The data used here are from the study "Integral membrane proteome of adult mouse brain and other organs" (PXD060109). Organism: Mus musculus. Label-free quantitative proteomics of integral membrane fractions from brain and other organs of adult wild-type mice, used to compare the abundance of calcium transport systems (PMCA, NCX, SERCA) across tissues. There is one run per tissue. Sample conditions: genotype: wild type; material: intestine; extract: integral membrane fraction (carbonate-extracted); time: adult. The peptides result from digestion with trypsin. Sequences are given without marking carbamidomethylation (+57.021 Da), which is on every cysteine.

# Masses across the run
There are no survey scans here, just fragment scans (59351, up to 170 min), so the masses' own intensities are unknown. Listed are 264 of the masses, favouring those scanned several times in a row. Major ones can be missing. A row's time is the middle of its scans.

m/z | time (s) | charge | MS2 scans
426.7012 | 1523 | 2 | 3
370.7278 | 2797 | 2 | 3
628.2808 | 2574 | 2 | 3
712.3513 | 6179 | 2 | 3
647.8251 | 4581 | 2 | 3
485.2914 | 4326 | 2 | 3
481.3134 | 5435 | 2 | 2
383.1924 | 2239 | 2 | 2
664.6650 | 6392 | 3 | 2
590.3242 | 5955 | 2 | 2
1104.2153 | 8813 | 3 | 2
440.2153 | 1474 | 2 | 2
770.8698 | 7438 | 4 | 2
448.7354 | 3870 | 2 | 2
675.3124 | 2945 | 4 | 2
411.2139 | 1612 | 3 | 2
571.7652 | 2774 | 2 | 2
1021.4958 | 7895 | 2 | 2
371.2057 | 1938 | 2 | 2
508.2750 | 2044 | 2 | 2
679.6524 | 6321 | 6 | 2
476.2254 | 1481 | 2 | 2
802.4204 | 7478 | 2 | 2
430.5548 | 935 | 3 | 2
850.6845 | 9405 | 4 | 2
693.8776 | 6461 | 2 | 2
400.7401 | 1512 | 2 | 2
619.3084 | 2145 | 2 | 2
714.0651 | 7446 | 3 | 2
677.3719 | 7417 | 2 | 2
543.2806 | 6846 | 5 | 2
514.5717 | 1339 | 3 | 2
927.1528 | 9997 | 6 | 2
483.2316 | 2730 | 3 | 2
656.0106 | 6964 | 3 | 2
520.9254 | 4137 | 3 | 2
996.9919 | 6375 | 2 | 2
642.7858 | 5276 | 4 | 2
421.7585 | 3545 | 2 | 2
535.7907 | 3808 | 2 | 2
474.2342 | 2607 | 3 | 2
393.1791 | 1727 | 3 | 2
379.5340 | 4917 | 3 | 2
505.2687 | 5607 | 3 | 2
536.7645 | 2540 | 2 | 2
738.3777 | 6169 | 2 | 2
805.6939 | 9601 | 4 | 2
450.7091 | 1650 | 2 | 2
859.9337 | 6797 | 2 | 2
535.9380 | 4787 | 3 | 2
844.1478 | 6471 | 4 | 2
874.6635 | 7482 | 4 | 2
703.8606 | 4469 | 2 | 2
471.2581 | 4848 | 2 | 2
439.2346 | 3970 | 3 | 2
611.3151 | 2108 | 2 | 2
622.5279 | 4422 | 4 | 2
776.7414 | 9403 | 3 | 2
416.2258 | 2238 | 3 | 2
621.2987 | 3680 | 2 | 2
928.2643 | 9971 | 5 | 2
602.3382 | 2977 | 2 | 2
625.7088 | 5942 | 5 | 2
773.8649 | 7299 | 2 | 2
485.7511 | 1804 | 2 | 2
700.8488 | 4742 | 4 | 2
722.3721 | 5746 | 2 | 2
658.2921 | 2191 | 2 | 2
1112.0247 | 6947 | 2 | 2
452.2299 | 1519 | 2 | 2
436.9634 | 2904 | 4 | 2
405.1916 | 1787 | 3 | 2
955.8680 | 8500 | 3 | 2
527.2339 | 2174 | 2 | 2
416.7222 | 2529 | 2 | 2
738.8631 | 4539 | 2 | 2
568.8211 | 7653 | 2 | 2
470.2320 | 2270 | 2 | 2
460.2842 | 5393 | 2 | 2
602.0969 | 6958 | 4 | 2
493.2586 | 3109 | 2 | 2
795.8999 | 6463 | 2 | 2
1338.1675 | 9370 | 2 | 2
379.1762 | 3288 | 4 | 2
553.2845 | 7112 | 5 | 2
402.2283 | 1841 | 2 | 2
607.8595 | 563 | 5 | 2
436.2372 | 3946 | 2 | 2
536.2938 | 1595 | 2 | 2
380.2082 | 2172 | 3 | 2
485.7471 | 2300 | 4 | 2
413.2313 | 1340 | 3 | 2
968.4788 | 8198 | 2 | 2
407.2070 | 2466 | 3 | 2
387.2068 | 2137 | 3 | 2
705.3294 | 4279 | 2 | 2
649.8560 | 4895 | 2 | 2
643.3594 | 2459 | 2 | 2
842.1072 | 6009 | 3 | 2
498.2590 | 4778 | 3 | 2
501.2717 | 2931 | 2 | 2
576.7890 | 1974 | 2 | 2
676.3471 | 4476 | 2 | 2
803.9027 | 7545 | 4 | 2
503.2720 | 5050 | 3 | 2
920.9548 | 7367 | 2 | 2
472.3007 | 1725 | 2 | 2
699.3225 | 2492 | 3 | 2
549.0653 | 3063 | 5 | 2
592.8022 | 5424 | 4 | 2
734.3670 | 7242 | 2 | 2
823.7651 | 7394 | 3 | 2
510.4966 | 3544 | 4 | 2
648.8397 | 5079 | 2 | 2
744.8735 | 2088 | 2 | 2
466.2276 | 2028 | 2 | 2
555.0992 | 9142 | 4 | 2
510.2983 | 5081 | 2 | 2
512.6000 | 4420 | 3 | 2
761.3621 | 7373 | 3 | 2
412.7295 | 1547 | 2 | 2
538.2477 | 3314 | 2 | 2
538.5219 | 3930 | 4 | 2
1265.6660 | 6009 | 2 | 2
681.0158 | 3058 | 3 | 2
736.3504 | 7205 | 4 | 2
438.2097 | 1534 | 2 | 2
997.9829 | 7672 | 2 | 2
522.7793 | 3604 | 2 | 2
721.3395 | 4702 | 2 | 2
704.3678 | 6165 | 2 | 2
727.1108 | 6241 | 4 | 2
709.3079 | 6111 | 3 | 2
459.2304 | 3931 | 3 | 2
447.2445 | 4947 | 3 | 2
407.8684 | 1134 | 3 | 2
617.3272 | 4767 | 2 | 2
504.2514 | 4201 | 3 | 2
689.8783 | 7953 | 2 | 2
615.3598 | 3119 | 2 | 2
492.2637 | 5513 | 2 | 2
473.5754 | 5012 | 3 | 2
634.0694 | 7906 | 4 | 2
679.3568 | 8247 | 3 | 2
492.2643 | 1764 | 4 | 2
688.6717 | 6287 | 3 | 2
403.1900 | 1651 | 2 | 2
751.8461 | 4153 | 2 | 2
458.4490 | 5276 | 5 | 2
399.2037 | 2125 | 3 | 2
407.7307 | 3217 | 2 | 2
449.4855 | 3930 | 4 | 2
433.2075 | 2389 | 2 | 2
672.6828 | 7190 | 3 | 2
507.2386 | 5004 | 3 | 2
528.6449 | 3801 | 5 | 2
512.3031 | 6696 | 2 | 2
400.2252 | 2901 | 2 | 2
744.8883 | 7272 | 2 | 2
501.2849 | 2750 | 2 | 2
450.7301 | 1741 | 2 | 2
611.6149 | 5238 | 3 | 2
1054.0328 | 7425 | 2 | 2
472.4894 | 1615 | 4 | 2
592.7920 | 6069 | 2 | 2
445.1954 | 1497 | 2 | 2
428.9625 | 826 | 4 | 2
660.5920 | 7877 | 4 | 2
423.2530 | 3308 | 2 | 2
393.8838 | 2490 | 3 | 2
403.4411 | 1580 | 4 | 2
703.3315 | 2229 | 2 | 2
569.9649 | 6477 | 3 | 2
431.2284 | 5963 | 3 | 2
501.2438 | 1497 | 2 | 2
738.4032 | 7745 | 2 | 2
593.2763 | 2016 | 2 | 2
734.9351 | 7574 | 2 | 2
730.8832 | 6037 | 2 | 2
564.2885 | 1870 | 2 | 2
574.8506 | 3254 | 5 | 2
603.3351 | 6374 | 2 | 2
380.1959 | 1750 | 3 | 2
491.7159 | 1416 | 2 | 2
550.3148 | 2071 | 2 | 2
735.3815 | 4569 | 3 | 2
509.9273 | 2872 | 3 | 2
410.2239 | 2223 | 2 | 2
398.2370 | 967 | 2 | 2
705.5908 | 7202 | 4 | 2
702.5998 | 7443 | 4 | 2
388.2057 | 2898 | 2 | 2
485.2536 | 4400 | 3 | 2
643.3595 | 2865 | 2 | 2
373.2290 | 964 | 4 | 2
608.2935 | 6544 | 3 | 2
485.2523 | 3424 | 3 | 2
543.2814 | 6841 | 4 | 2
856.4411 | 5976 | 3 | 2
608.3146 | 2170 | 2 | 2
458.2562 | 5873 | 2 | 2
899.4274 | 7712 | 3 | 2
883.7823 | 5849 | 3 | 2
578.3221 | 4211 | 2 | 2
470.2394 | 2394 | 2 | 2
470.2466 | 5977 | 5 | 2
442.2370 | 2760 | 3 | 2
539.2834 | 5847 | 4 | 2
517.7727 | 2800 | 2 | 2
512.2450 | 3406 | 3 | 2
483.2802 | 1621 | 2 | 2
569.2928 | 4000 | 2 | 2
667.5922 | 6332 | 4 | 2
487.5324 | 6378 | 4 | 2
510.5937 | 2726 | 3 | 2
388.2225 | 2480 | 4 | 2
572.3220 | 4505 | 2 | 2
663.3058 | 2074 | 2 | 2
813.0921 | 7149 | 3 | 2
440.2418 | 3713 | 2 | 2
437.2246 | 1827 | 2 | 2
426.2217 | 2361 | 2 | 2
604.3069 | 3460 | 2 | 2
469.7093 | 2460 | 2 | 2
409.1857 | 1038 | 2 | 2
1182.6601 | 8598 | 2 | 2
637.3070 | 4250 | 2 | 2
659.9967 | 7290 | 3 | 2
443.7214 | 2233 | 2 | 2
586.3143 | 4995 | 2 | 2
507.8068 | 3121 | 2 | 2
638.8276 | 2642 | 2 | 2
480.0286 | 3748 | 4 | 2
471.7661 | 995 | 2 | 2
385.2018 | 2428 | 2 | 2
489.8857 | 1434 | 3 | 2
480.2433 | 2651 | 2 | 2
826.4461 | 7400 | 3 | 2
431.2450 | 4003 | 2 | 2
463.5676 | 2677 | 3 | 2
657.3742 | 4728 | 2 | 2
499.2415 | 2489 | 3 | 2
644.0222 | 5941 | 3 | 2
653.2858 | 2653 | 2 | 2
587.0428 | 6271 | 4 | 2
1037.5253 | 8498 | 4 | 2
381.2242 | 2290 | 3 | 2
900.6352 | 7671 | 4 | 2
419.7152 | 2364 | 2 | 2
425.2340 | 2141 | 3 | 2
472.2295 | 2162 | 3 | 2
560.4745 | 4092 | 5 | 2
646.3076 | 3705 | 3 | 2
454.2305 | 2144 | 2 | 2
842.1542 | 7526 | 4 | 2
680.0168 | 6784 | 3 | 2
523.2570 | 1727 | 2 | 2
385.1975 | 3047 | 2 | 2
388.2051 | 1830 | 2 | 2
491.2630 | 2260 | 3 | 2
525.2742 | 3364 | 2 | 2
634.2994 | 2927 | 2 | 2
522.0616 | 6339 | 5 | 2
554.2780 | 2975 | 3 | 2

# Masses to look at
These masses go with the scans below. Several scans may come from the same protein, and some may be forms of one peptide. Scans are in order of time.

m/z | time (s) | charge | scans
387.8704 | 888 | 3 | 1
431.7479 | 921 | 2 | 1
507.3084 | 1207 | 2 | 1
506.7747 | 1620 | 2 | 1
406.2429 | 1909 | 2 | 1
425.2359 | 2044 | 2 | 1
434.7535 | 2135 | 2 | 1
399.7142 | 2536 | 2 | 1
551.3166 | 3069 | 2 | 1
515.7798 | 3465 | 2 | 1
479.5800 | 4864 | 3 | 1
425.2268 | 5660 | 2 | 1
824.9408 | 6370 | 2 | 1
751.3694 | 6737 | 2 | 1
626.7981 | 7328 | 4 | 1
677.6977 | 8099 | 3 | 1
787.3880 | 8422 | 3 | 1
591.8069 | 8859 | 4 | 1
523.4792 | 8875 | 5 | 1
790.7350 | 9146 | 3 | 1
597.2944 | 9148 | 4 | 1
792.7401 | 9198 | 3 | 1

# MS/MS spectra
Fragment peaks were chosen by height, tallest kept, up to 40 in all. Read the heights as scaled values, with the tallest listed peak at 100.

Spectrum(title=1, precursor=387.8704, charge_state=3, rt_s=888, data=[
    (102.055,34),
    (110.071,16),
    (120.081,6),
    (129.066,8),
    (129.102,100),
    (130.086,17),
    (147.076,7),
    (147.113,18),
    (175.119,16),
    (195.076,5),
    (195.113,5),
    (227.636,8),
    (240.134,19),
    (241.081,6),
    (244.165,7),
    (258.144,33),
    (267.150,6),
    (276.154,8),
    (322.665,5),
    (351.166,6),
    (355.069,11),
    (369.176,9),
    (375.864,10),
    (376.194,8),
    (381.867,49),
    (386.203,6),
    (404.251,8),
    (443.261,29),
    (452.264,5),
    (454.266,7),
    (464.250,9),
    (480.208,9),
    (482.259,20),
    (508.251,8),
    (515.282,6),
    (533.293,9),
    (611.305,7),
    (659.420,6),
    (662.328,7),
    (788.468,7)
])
Hits:
* EEKIEEKEK (prob. 99%)
Source protein: Mitochondrial proton/calcium exchanger protein (Letm1, Q9Z2I0)
Peak labels: 102.055 a_1 | 129.102 y_1-18 | 130.086 y_1-17 | 147.113 y_1 | 241.081 b_2-18 | 258.144 y_2-18 | 267.150 y_4(2+) | 276.154 y_2 | 322.665 y_5-18(2+) | 369.176 b_3-18 | 381.867 prec-18(3+) | 404.251 y_3 | 443.261 y_7-18(2+) | 452.264 y_7(2+) | 482.259 b_4-18 | 508.251 b_8(2+) | 515.282 y_4-18 | 533.293 y_4 | 611.305 b_5-18 | 662.328 y_5

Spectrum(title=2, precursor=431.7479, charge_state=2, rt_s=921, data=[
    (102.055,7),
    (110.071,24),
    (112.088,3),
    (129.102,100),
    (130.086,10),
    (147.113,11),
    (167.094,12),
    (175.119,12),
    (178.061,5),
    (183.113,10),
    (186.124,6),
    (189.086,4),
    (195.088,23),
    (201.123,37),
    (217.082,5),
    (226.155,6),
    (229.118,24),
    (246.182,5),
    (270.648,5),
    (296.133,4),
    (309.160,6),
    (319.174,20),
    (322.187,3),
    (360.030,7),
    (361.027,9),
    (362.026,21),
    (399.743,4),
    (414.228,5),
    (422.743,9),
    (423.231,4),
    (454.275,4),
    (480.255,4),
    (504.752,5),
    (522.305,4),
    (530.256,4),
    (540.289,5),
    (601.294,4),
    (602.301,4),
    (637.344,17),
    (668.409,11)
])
Hits:
* GHTLAHVK (prob. 99%)
Source protein: E3 ubiquitin-protein ligase TRIM38 (Trim38, Q5SZ99)
Peak labels: 110.071 imm(H) | 129.102 y_1-18 | 130.086 y_1-17 | 147.113 y_1 | 167.094 a_2 | 195.088 b_2 | 246.182 y_2 | 296.133 b_3 | 309.160 b_6(2+) | 322.187 internal LAH | 422.743 prec-18(2+) | 423.231 prec-17(2+) | 454.275 y_4 | 480.255 b_5 | 668.409 y_6

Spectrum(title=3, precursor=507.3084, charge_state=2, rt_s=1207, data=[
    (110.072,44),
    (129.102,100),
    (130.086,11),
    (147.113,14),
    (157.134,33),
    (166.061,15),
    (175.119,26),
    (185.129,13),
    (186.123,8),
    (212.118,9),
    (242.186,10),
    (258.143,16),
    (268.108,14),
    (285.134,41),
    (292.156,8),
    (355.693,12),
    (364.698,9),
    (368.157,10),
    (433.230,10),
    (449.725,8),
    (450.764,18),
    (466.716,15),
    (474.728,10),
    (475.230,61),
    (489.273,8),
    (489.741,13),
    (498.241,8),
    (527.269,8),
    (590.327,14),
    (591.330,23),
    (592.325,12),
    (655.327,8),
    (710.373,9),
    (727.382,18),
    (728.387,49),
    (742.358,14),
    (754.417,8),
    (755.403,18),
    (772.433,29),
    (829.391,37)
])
Hits:
* LKQQQLQK (prob. 90%)
Source protein: NACHT, LRR and PYD domains-containing protein 6 (Nlrp6, Q91WS2)
Peak labels: 129.102 y_1-18 | 130.086 y_1-17 | 147.113 y_1 | 242.186 b_2 | 258.143 y_2-17 | 450.764 y_7(2+) | 755.403 y_6-17 | 772.433 y_6

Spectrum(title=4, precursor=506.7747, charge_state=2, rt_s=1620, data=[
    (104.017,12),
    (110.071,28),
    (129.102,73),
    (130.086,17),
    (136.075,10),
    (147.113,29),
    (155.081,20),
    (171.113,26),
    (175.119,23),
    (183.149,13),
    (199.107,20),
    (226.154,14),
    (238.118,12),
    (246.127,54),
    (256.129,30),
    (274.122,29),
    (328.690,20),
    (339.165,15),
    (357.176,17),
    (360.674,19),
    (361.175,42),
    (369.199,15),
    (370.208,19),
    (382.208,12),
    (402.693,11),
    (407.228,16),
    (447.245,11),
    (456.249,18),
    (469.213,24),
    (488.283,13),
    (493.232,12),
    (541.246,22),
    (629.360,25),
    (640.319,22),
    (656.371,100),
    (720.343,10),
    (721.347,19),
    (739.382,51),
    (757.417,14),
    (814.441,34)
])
Hits:
* TPGTPAGGVQK (prob. 99%)
Source protein: NACHT, LRR and PYD domains-containing protein 6 (Nlrp6, Q91WS2)
Peak labels: 129.102 y_1-18 | 130.086 y_1-17 | 147.113 y_1 | 155.081 internal PG | 171.113 a_2 | 199.107 b_2 | 238.118 b_3-18 | 256.129 b_3 | 328.690 y_7(2+) | 339.165 b_4-18 | 357.176 b_4 | 370.208 y_8-18(2+) | 382.208 internal PAGGV | 447.245 y_10-18(2+) | 456.249 y_10(2+) | 488.283 y_5 | 656.371 y_7 | 757.417 y_8 | 814.441 y_9

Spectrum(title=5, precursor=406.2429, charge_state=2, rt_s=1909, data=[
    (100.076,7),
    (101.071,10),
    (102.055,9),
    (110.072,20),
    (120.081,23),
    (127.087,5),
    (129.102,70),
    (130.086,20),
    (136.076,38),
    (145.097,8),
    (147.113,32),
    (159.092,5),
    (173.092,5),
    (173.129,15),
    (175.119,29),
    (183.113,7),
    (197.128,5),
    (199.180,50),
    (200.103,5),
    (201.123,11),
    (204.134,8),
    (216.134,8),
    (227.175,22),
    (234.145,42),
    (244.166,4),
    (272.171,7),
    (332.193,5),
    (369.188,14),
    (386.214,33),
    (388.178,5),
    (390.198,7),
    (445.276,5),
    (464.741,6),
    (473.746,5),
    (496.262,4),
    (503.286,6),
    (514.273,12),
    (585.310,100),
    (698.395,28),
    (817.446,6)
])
Hits:
* ILAQPNR (prob. 99%)
Source protein: NACHT, LRR and PYD domains-containing protein 6 (Nlrp6, Q91WS2)
Peak labels: 101.071 imm(Q) | 175.119 y_1 | 199.180 a_2 | 200.103 internal AQ | 227.175 b_2 | 369.188 y_3-17 | 386.214 y_3 | 496.262 y_4-18 | 514.273 y_4 | 585.310 y_5 | 698.395 y_6

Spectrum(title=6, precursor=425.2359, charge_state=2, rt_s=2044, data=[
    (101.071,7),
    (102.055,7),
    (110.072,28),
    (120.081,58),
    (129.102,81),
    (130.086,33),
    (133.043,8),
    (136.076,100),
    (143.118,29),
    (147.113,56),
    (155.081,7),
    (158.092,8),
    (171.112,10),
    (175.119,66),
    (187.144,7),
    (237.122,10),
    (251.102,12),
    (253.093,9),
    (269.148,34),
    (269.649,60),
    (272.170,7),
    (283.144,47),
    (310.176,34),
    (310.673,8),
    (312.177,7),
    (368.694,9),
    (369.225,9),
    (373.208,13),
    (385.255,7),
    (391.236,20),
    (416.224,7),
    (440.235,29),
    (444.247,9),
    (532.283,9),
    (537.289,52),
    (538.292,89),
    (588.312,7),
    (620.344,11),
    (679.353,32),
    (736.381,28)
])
Hits:
* LGCKPFK (prob. 98%)
Source protein: Polypeptide N-acetylgalactosaminyltransferase 2 (Galnt2, Q6PB93)
Peak labels: 120.081 imm(F) | 129.102 y_1-18 | 130.086 y_1-17 | 133.043 imm(C(cam)) | 143.118 a_2 | 147.113 y_1 | 171.112 b_2 | 269.649 b_5-18(2+) | 368.694 y_6(2+) | 391.236 y_3 | 416.224 prec-18(2+) | 679.353 y_5 | 736.381 y_6

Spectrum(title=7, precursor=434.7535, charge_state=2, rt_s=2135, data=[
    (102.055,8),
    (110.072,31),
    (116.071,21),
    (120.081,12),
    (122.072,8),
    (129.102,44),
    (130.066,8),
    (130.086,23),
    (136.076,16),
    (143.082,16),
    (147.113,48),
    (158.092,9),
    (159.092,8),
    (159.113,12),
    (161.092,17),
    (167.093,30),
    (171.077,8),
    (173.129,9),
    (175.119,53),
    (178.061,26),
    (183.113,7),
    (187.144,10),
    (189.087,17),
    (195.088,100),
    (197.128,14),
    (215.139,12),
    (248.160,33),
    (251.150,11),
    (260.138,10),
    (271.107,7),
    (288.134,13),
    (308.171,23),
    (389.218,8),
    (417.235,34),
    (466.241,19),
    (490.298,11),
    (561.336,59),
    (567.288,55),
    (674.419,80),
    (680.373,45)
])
Hits:
* GHLALTTR (prob. 99%)
Source protein: NACHT, LRR and PYD domains-containing protein 6 (Nlrp6, Q91WS2)
Peak labels: 110.072 imm(H) | 158.092 y_1-17 | 167.093 a_2 | 175.119 y_1 | 187.144 internal LT-28 | 195.088 b_2 | 197.128 internal LT-18 | 215.139 internal LT | 251.150 internal HL | 308.171 b_3 | 490.298 y_4 | 561.336 y_5 | 674.419 y_6

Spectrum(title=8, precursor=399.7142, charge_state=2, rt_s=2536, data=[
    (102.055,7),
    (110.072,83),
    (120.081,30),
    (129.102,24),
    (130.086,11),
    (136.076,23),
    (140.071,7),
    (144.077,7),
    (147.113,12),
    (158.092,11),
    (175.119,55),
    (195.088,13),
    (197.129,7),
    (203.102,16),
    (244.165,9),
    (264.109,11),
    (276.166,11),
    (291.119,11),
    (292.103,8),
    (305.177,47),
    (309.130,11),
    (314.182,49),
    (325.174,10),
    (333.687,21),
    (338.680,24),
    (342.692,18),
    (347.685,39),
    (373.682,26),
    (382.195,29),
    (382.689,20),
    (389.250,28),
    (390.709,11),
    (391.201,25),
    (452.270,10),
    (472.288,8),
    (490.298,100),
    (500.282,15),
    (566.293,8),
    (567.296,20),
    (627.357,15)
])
Hits:
* NGHTLTR (prob. 99%)
Source protein: Mitochondrial proton/calcium exchanger protein (Letm1, Q9Z2I0)
Peak labels: 110.072 imm(H) | 144.077 a_2 | 158.092 y_1-17 | 175.119 y_1 | 195.088 internal GH | 276.166 y_2 | 291.119 b_3-18 | 292.103 b_3-17 | 305.177 y_5-18(2+) | 309.130 b_3 | 314.182 y_5(2+) | 333.687 y_6-18(2+) | 342.692 y_6(2+) | 389.250 y_3 | 390.709 prec-18(2+) | 391.201 prec-17(2+) | 472.288 y_4-18 | 490.298 y_4 | 627.357 y_5

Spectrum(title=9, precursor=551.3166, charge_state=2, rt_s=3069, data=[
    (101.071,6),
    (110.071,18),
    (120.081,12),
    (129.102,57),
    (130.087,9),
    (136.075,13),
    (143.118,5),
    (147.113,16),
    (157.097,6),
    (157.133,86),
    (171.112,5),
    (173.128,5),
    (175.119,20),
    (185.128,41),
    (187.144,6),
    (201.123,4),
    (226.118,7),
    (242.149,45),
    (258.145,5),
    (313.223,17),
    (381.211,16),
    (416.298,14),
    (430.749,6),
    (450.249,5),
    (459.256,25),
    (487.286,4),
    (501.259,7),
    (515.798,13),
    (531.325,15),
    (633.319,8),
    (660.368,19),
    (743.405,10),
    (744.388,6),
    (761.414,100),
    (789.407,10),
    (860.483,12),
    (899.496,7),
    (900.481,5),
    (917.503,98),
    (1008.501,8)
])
Hits:
* ALGVTEDRLK (prob. 99%)
Source protein: Mitochondrial proton/calcium exchanger protein (Letm1, Q9Z2I0)
Peak labels: 129.102 y_1-18 | 130.087 y_1-17 | 143.118 internal LG-28 | 147.113 y_1 | 157.097 internal GV | 157.133 a_2 | 171.112 internal LG | 173.128 internal VT-28 | 185.128 b_2 | 201.123 internal VT | 242.149 b_3 | 258.145 internal GVT | 381.211 y_6(2+) | 416.298 y_3 | 430.749 y_7(2+) | 450.249 y_8-18(2+) | 459.256 y_8(2+) | 515.798 y_9(2+) | 531.325 y_4 | 660.368 y_5 | 743.405 y_6-18 | 744.388 y_6-17 | 761.414 y_6 | 860.483 y_7 | 899.496 y_8-18 | 900.481 y_8-17 | 917.503 y_8

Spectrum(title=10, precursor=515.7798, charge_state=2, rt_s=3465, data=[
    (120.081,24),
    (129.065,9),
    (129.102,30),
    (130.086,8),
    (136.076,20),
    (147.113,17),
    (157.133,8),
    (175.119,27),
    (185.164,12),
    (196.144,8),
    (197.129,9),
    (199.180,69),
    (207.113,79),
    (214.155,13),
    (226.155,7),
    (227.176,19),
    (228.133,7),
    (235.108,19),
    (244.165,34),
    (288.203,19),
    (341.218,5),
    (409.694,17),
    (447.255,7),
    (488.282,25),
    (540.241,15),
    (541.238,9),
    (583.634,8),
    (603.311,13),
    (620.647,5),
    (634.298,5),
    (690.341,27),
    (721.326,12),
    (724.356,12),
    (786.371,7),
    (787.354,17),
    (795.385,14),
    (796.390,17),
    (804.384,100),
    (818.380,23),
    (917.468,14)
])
Hits:
* LLNSDAELR (prob. 99%)
Source protein: NACHT, LRR and PYD domains-containing protein 6 (Nlrp6, Q91WS2)
Peak labels: 175.119 y_1 | 199.180 a_2 | 227.176 b_2 | 228.133 internal LN | 288.203 y_2 | 341.218 b_3 | 488.282 y_4 | 603.311 y_5 | 690.341 y_6 | 786.371 y_7-18 | 787.354 y_7-17 | 804.384 y_7 | 917.468 y_8

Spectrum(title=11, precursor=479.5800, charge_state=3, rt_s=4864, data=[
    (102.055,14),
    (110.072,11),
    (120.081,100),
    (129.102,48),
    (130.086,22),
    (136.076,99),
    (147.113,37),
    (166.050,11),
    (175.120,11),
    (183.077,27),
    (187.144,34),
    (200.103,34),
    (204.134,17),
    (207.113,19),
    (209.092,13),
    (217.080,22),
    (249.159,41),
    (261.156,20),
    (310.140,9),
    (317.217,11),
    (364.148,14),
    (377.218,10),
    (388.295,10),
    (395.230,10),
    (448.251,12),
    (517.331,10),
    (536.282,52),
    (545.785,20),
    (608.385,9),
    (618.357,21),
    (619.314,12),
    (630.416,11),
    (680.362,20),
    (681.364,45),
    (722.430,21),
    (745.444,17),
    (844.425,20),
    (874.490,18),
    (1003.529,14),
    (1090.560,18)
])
Hits:
* AQFSEEDLEKLK (prob. 99%)
Source protein: NACHT, LRR and PYD domains-containing protein 6 (Nlrp6, Q91WS2)
Peak labels: 102.055 imm(E) | 120.081 imm(F) | 129.102 y_1-18 | 130.086 y_1-17 | 147.113 y_1 | 183.077 b_2-17 | 200.103 b_2 | 364.148 internal FSE | 388.295 y_3 | 517.331 y_4 | 545.785 y_9(2+) | 619.314 y_10(2+) | 630.416 y_5 | 745.444 y_6 | 874.490 y_7 | 1003.529 y_8 | 1090.560 y_9

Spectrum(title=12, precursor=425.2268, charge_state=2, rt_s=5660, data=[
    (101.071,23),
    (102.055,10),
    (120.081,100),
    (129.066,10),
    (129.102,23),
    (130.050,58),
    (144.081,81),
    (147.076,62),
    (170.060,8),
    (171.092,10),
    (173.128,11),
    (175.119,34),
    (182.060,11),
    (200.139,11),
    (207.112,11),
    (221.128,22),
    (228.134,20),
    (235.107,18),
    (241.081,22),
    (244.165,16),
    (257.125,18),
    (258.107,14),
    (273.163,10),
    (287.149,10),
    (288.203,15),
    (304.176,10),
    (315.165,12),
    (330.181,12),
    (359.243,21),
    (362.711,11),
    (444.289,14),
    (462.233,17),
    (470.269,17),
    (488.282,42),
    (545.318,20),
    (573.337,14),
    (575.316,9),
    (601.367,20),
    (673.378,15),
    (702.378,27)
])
Hits:
* FSLNLQQ (prob. 99%)
Source protein: Polypeptide N-acetylgalactosaminyltransferase 2 (Galnt2, Q6PB93)
Peak labels: 101.071 imm(Q) | 120.081 imm(F) | 129.066 y_1-18 | 130.050 y_1-17 | 147.076 y_1 | 207.112 a_2 | 235.107 b_2 | 257.125 y_2-18 | 258.107 y_2-17 | 315.165 internal SLN | 330.181 b_3-18 | 462.233 b_4 | 575.316 b_5 | 702.378 y_6
Further peaks fit a co-eluting peptide: FRLQQLEALR/3 at m/z 425.25, with 175.119 y_1 | 288.203 y_2 | 304.176 b_2 | 488.282 y_4 | 545.318 b_4 | 601.367 y_5 | 673.378 b_5

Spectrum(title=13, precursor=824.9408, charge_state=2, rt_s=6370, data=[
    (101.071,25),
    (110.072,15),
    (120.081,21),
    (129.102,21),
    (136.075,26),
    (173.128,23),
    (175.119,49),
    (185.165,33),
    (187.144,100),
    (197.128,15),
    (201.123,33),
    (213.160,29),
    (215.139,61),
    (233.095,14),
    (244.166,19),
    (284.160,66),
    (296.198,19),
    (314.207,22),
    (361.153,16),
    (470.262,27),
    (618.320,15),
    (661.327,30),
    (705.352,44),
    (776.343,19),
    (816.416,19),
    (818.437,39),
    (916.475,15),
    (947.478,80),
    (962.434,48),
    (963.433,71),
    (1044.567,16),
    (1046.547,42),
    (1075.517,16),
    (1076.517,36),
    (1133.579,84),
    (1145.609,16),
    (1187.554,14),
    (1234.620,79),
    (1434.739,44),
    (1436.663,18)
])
Hits:
* TLSLTSVELSENSLR (prob. 99%)
Source protein: NACHT, LRR and PYD domains-containing protein 6 (Nlrp6, Q91WS2)
Peak labels: 173.128 internal LS-28 | 175.119 y_1 | 187.144 a_2 | 197.128 b_2-18 | 201.123 internal LS | 215.139 b_2 | 284.160 b_3-18 | 618.320 y_5 | 705.352 y_6 | 818.437 y_7 | 947.478 y_8 | 1046.547 y_9 | 1133.579 y_10 | 1234.620 y_11 | 1434.739 y_13
Further peaks fit a co-eluting peptide: LVTMQIWDTAGQER/2 at m/z 824.41, with 213.160 b_2 | 314.207 b_3 | 661.327 y_6 | 962.434 y_8 | 1075.517 y_9

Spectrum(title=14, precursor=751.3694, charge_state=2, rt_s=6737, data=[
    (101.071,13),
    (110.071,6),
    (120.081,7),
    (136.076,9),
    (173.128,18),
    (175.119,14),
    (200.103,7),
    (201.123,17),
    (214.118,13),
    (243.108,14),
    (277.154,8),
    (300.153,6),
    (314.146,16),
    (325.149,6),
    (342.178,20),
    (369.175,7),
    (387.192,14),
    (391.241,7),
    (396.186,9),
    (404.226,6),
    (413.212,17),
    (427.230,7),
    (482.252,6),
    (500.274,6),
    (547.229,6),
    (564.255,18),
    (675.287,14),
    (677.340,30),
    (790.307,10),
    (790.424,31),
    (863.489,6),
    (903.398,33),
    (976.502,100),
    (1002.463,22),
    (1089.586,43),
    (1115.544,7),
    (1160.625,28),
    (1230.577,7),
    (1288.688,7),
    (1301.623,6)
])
Hits:
* SLADLVLDQCPDR (prob. 99%)
Source protein: NACHT, LRR and PYD domains-containing protein 6 (Nlrp6, Q91WS2)
Peak labels: 101.071 imm(Q) | 173.128 a_2 | 175.119 y_1 | 201.123 b_2 | 300.153 internal LAD | 369.175 b_4-18 | 387.192 b_4 | 500.274 b_5 | 547.229 y_4 | 675.287 y_5 | 790.307 y_6 | 903.398 y_7 | 1002.463 y_8 | 1115.544 b_10 | 1230.577 y_10 | 1301.623 y_11
Further peaks fit a co-eluting peptide: VNQAIWLLCTGAR/2 at m/z 751.40, with 214.118 b_2 | 342.178 b_3 | 404.226 y_4 | 413.212 b_4 | 564.255 y_5 | 677.340 y_6 | 790.424 y_7 | 976.502 y_8 | 1089.586 y_9 | 1160.625 y_10 | 1288.688 y_11

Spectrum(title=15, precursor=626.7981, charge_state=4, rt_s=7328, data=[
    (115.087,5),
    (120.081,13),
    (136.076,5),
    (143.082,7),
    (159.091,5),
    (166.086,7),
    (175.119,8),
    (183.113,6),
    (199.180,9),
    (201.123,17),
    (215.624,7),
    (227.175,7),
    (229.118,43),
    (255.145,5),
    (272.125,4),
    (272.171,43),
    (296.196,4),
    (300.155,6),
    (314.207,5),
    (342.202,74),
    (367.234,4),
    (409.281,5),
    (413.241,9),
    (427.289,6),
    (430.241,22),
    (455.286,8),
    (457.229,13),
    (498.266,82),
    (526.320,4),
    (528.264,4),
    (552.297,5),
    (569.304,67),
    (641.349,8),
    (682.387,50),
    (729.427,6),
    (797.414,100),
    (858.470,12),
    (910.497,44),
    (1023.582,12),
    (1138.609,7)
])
Hits:
* AAEVWMDEYKHFYYAAVPSAR (prob. 60%)
Source protein: Polypeptide N-acetylgalactosaminyltransferase 2 (Galnt2, Q6PB93), if the peptide is right
Peak labels: 115.087 a_2 | 120.081 imm(F) | 136.076 imm(Y) | 143.082 b_2 | 159.091 imm(W) | 175.119 y_1 | 215.624 y_4(2+) | 272.125 b_3 | 430.241 y_4
Further peaks fit a co-eluting peptide: LDLLDLAPEPR/2 at m/z 626.35, with 229.118 b_2 | 272.171 y_2 | 342.202 b_3 | 455.286 b_4 | 498.266 y_4 | 569.304 y_5 | 682.387 y_6 | 797.414 y_7 | 910.497 y_8 | 1023.582 y_9 | 1138.609 y_10

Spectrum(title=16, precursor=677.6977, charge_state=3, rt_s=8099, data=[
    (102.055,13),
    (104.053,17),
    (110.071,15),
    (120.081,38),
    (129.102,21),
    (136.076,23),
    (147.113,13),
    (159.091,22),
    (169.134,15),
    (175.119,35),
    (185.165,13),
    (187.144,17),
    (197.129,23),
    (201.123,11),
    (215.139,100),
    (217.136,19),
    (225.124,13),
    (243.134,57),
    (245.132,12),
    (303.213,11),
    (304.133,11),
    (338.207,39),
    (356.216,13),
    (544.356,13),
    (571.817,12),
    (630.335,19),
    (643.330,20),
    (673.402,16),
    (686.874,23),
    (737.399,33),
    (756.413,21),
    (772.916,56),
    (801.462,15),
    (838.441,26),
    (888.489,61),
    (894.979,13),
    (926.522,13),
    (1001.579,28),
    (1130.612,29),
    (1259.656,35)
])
Hits:
* ELLMATLEELSQEQLKR (prob. 99%)
Source protein: NACHT, LRR and PYD domains-containing protein 6 (Nlrp6, Q91WS2)
Peak labels: 102.055 a_1 | 104.053 imm(M) | 175.119 y_1 | 201.123 internal LS | 215.139 a_2 | 217.136 internal LM-28 | 225.124 b_2-18 | 243.134 b_2 | 245.132 internal LM | 303.213 y_2 | 304.133 internal MAT | 338.207 b_3-18 | 356.216 b_3 | 544.356 y_4 | 630.335 y_10(2+) | 673.402 y_5 | 686.874 y_11(2+) | 737.399 y_12(2+) | 772.916 y_13(2+) | 801.462 y_6 | 838.441 y_14(2+) | 888.489 y_7 | 894.979 y_15(2+) | 1001.579 y_8 | 1130.612 y_9 | 1259.656 y_10

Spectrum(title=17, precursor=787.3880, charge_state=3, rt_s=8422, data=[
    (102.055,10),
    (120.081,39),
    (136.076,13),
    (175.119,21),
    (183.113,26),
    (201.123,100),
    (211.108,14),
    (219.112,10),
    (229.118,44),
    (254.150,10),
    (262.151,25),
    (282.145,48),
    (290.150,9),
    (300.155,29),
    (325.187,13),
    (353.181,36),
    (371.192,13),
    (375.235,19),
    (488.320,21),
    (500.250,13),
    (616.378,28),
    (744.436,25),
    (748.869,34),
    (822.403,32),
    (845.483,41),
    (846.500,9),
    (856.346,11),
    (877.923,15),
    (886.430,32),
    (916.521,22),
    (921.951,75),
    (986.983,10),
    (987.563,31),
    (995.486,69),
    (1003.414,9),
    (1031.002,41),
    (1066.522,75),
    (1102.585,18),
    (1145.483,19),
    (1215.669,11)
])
Hits: unknown

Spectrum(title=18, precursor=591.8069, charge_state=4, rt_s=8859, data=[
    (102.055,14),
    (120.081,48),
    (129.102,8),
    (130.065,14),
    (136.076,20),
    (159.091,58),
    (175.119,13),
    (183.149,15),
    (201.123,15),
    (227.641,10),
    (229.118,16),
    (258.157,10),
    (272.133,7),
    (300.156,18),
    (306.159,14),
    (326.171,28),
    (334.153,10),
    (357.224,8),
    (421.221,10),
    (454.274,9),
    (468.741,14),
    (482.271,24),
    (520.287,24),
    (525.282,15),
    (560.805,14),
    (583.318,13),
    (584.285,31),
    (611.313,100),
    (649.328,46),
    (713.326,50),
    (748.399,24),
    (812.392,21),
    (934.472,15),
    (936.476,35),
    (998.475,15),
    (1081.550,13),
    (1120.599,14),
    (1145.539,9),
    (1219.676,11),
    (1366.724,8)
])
Hits:
* DRPIEPLDLAVFWVEYVM[Oxidation]R (prob. 99%)
Source protein: UDP-glucuronosyltransferase 1A7 (Ugt1a7, Q6ZQM8) (or a close relative)
Peak labels: 102.055 imm(E) | 120.081 imm(F) | 136.076 imm(Y) | 159.091 imm(W) | 175.119 y_1 | 201.123 internal LD-28 | 229.118 internal LD | 258.157 y_2-64 | 272.133 b_2 | 300.156 internal DLA | 306.159 b_5(2+) | 326.171 internal PLD | 334.153 internal FW | 357.224 y_3-64 | 421.221 y_3 | 454.274 a_4 | 468.741 b_8(2+) | 482.271 b_4 | 520.287 y_4-64 | 525.282 b_9(2+) | 560.805 b_10(2+) | 583.318 a_5 | 584.285 y_4 | 611.313 b_5 | 649.328 y_10-18(2+) | 713.326 y_5 | 748.399 y_6-64 | 812.392 y_6 | 934.472 y_7-64 | 936.476 b_8 | 998.475 y_7 | 1081.550 y_8-64 | 1120.599 b_10 | 1145.539 y_8 | 1219.676 b_11 | 1366.724 b_12

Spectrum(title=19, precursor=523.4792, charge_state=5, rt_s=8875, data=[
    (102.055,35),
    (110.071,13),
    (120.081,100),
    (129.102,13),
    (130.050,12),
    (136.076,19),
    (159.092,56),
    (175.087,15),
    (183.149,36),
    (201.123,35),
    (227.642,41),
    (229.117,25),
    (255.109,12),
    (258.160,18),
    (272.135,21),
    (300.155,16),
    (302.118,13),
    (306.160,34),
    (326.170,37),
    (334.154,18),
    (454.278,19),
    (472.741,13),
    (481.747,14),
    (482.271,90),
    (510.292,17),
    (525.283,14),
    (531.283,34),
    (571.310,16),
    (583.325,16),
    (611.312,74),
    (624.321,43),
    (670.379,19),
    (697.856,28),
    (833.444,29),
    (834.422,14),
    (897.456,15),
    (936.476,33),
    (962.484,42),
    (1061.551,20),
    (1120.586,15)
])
Against scan 18, this peptide measures about 249.16 Da heavier. Shared peaks include scan 18's b_2, b_4, b_5, b_5(2+), b_8, b_9(2+) and b_10. Moved by the same mass: that scan's y_3 to 670.379 (y_5 here), y_4 to 833.444 (y_6 here), y_5 to 962.484 (y_7 here), y_6 to 1061.551 (y_8 here).
Hits:
* DRPIEPLDLAVFWVEYVMRHK (prob. 99%)
Source protein: UDP-glucuronosyltransferase 1A7 (Ugt1a7, Q6ZQM8) (or a close relative)
Peak labels: 102.055 imm(E) | 110.071 imm(H) | 120.081 imm(F) | 129.102 y_1-18 | 136.076 imm(Y) | 159.092 imm(W) | 201.123 internal LD-28 | 229.117 internal LD | 255.109 b_2-17 | 272.135 b_2 | 300.155 internal DLA | 306.160 b_5(2+) | 326.170 internal PLD | 334.154 internal FW | 454.278 a_4 | 472.741 y_7-18(2+) | 481.747 y_7(2+) | 482.271 b_4 | 510.292 internal PLDLA | 525.283 b_9(2+) | 531.283 y_8(2+) | 571.310 y_4 | 611.312 b_5 | 624.321 y_9(2+) | 670.379 y_5 | 697.856 y_10(2+) | 833.444 y_6 | 936.476 b_8 | 962.484 y_7 | 1061.551 y_8 | 1120.586 b_10

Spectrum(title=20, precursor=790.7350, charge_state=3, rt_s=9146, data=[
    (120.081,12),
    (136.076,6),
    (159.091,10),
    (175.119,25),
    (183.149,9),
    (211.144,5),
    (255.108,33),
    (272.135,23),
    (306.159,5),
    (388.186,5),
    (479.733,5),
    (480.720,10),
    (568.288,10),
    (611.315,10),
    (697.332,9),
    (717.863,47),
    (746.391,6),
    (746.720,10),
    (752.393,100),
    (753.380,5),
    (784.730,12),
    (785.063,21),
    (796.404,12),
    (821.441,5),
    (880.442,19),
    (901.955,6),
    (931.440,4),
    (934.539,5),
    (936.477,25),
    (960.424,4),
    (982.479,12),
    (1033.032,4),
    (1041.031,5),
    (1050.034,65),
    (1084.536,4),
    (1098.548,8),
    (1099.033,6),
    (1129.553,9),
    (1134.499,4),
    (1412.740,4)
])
Compared with scan 18, the neutral mass is about 5.98 Da heavier. Recurring here: scan 18's b_2, b_5 and y_1.
Hits:
* DRPIEPLDLAVFWVEYVMR and a sodium ion in place of a proton (+21.982 Da), position not fixed by the fragments (prob. 90%)
Source protein: UDP-glucuronosyltransferase 1A7 (Ugt1a7, Q6ZQM8) (or a close relative)
Peak labels: 120.081 imm(F) | 136.076 imm(Y) | 159.091 imm(W) | 175.119 y_1 | 183.149 internal PI-28 | 211.144 internal PI | 255.108 b_2-17 | 272.135 b_2 | 306.159 y_2 | 479.733 b_8(2+) | 568.288 y_4 | 611.315 b_5 | 697.332 y_5 | 752.393 y_18(3+) | 784.730 prec-18(3+) | 785.063 prec-17(3+) | 796.404 y_6 | 821.441 b_7 | 880.442 y_14(2+) | 901.955 b_15(2+) | 982.479 y_7 | 1033.032 b_17(2+) | 1041.031 y_17-18(2+) | 1050.034 y_17(2+) | 1098.548 b_18(2+) | 1129.553 y_8 | 1412.740 y_11

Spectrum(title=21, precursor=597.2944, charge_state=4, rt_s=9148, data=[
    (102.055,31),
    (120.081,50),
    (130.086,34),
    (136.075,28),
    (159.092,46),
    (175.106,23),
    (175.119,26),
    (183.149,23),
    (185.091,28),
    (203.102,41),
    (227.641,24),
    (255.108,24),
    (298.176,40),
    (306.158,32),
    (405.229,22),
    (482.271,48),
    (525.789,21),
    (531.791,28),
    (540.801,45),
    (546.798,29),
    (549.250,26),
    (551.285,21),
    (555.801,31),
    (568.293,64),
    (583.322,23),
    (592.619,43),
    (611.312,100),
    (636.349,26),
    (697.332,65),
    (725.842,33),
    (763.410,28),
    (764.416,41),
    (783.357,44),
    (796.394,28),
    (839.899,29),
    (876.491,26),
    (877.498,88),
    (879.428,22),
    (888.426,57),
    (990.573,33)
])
Relative to scan 20, the neutral mass is about 15.97 Da heavier. Recurring here: that scan's b_5, y_1, y_2, y_4, y_5 and y_6. Moved by the same mass, divided by the ion's charge: scan 20's y_14(2+) to 888.426.
Hits:
* DRPIEPLDLAVFWVEYVMR with a calcium ion in place of two protons (+37.947 Da) (unlocalised) (prob. 90%)
Source protein: UDP-glucuronosyltransferase 1A7 (Ugt1a7, Q6ZQM8) (or a close relative)
Peak labels: 102.055 imm(E) | 120.081 imm(F) | 136.075 imm(Y) | 159.092 imm(W) | 175.119 y_1 | 255.108 b_2-17 | 306.158 y_2 | 405.229 y_3 | 482.271 b_4 | 568.293 y_4 | 583.322 a_5 | 611.312 b_5 | 697.332 y_5 | 783.357 y_12(2+) | 796.394 y_6 | 839.899 y_13(2+) | 879.428 y_14-18(2+) | 888.426 y_14(2+)

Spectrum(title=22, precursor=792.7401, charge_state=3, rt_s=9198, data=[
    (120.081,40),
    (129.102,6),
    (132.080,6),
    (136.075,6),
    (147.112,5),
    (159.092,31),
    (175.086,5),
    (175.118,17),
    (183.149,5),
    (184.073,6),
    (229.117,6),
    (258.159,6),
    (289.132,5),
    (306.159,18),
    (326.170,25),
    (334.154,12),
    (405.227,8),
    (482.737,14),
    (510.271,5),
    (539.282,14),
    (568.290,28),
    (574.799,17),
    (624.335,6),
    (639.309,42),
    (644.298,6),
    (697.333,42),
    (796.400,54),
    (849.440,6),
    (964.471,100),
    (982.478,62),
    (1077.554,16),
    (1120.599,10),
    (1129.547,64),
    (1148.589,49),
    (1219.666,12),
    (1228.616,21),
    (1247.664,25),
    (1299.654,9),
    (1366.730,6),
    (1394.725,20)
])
Relative to scan 20, this peptide measures about 6.02 Da heavier. Shared peaks include that scan's y_1, y_2, y_4, y_5, y_6, y_7 and y_8. Moved by the same mass, divided by the ion's charge: that scan's b_8(2+) to 482.737.
Hits:
* [Formyl]-DRPIEPLDLAVFWVEYVMR (prob. 60%)
Source protein: UDP-glucuronosyltransferase 1A7 (Ugt1a7, Q6ZQM8) (or a close relative), if the peptide is right
Peak labels: 120.081 imm(F) | 136.075 imm(Y) | 159.092 imm(W) | 175.118 y_1 | 229.117 internal LD | 289.132 y_2-17 | 306.159 y_2 | 326.170 internal PLD | 334.154 internal FW | 405.227 y_3 | 482.737 b_8(2+) | 510.271 b_4 | 539.282 b_9(2+) | 568.290 y_4 | 574.799 b_10(2+) | 624.335 b_11(2+) | 639.309 b_5 | 697.333 y_5 | 796.400 y_6 | 849.440 b_7 | 964.471 b_8 | 982.478 y_7 | 1077.554 b_9 | 1120.599 a_10 | 1129.547 y_8 | 1148.589 b_10 | 1219.666 a_11 | 1228.616 y_9 | 1247.664 b_11 | 1299.654 y_10 | 1366.730 a_12 | 1394.725 b_12

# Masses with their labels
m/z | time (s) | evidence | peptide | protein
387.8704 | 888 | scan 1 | EEKIEEKEK | Letm1
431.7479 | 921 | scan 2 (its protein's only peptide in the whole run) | GHTLAHVK | Trim38 (rests on one peptide)
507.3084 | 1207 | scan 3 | LKQQQLQK | Nlrp6
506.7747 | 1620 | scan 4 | TPGTPAGGVQK | Nlrp6
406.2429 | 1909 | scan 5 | ILAQPNR | Nlrp6
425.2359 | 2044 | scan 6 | LGCKPFK | Galnt2
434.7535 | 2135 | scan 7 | GHLALTTR | Nlrp6
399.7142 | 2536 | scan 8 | NGHTLTR | Letm1
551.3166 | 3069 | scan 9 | ALGVTEDRLK | Letm1
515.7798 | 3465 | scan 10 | LLNSDAELR | Nlrp6
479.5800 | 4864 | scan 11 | AQFSEEDLEKLK | Nlrp6
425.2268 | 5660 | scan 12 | FSLNLQQ | Galnt2
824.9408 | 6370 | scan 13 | TLSLTSVELSENSLR | Nlrp6
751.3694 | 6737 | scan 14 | SLADLVLDQCPDR | Nlrp6
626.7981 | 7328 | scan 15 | AAEVWMDEYKHFYYAAVPSAR (uncertain) | Galnt2, if the peptide is right
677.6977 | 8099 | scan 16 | ELLMATLEELSQEQLKR | Nlrp6
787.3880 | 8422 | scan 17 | unknown | -
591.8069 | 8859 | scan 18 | DRPIEPLDLAVFWVEYVM[Oxidation]R | Ugt1a7 (or a close relative)
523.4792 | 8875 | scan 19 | DRPIEPLDLAVFWVEYVMRHK | Ugt1a7 (or a close relative)
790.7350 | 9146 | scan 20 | DRPIEPLDLAVFWVEYVMR + a sodium ion in place of a proton (+21.982 Da) (site open) | Ugt1a7 (or a close relative)
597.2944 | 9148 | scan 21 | DRPIEPLDLAVFWVEYVMR + a calcium ion in place of two protons (+37.947 Da) (site open) | Ugt1a7 (or a close relative)
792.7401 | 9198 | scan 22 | [Formyl]-DRPIEPLDLAVFWVEYVMR (uncertain) | Ugt1a7 (or a close relative), if the peptide is right

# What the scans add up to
- Scans 1, 8 and 9: 3 peptides of Mitochondrial proton/calcium exchanger protein (Letm1, Q9Z2I0). These scans cover residues 186-192, 385-394 and 716-724 of its 738 residues.
- Scans 3, 4, 5, 7, 10, 11, 13, 14 and 16: 9 peptides of NACHT, LRR and PYD domains-containing protein 6 (Nlrp6, Q91WS2). These scans cover residues 17-33, 94-101, 246-258, 265-271, 456-467, 516-543 and 837-851 of its 869 residues.
- Scans 6 and 12: 2 peptides of Polypeptide N-acetylgalactosaminyltransferase 2 (Galnt2, Q6PB93). These scans cover residues 420-426 and 564-570 of its 570 residues. Scan 15 may belong here too.
- Scans 18, 19, 20 and 21: 2 peptides of UDP-glucuronosyltransferase 1A7 (Ugt1a7, Q6ZQM8). These scans cover residues 447-467 of its 531 residues. Each could also come from a close relative. Scan 22 may belong here too.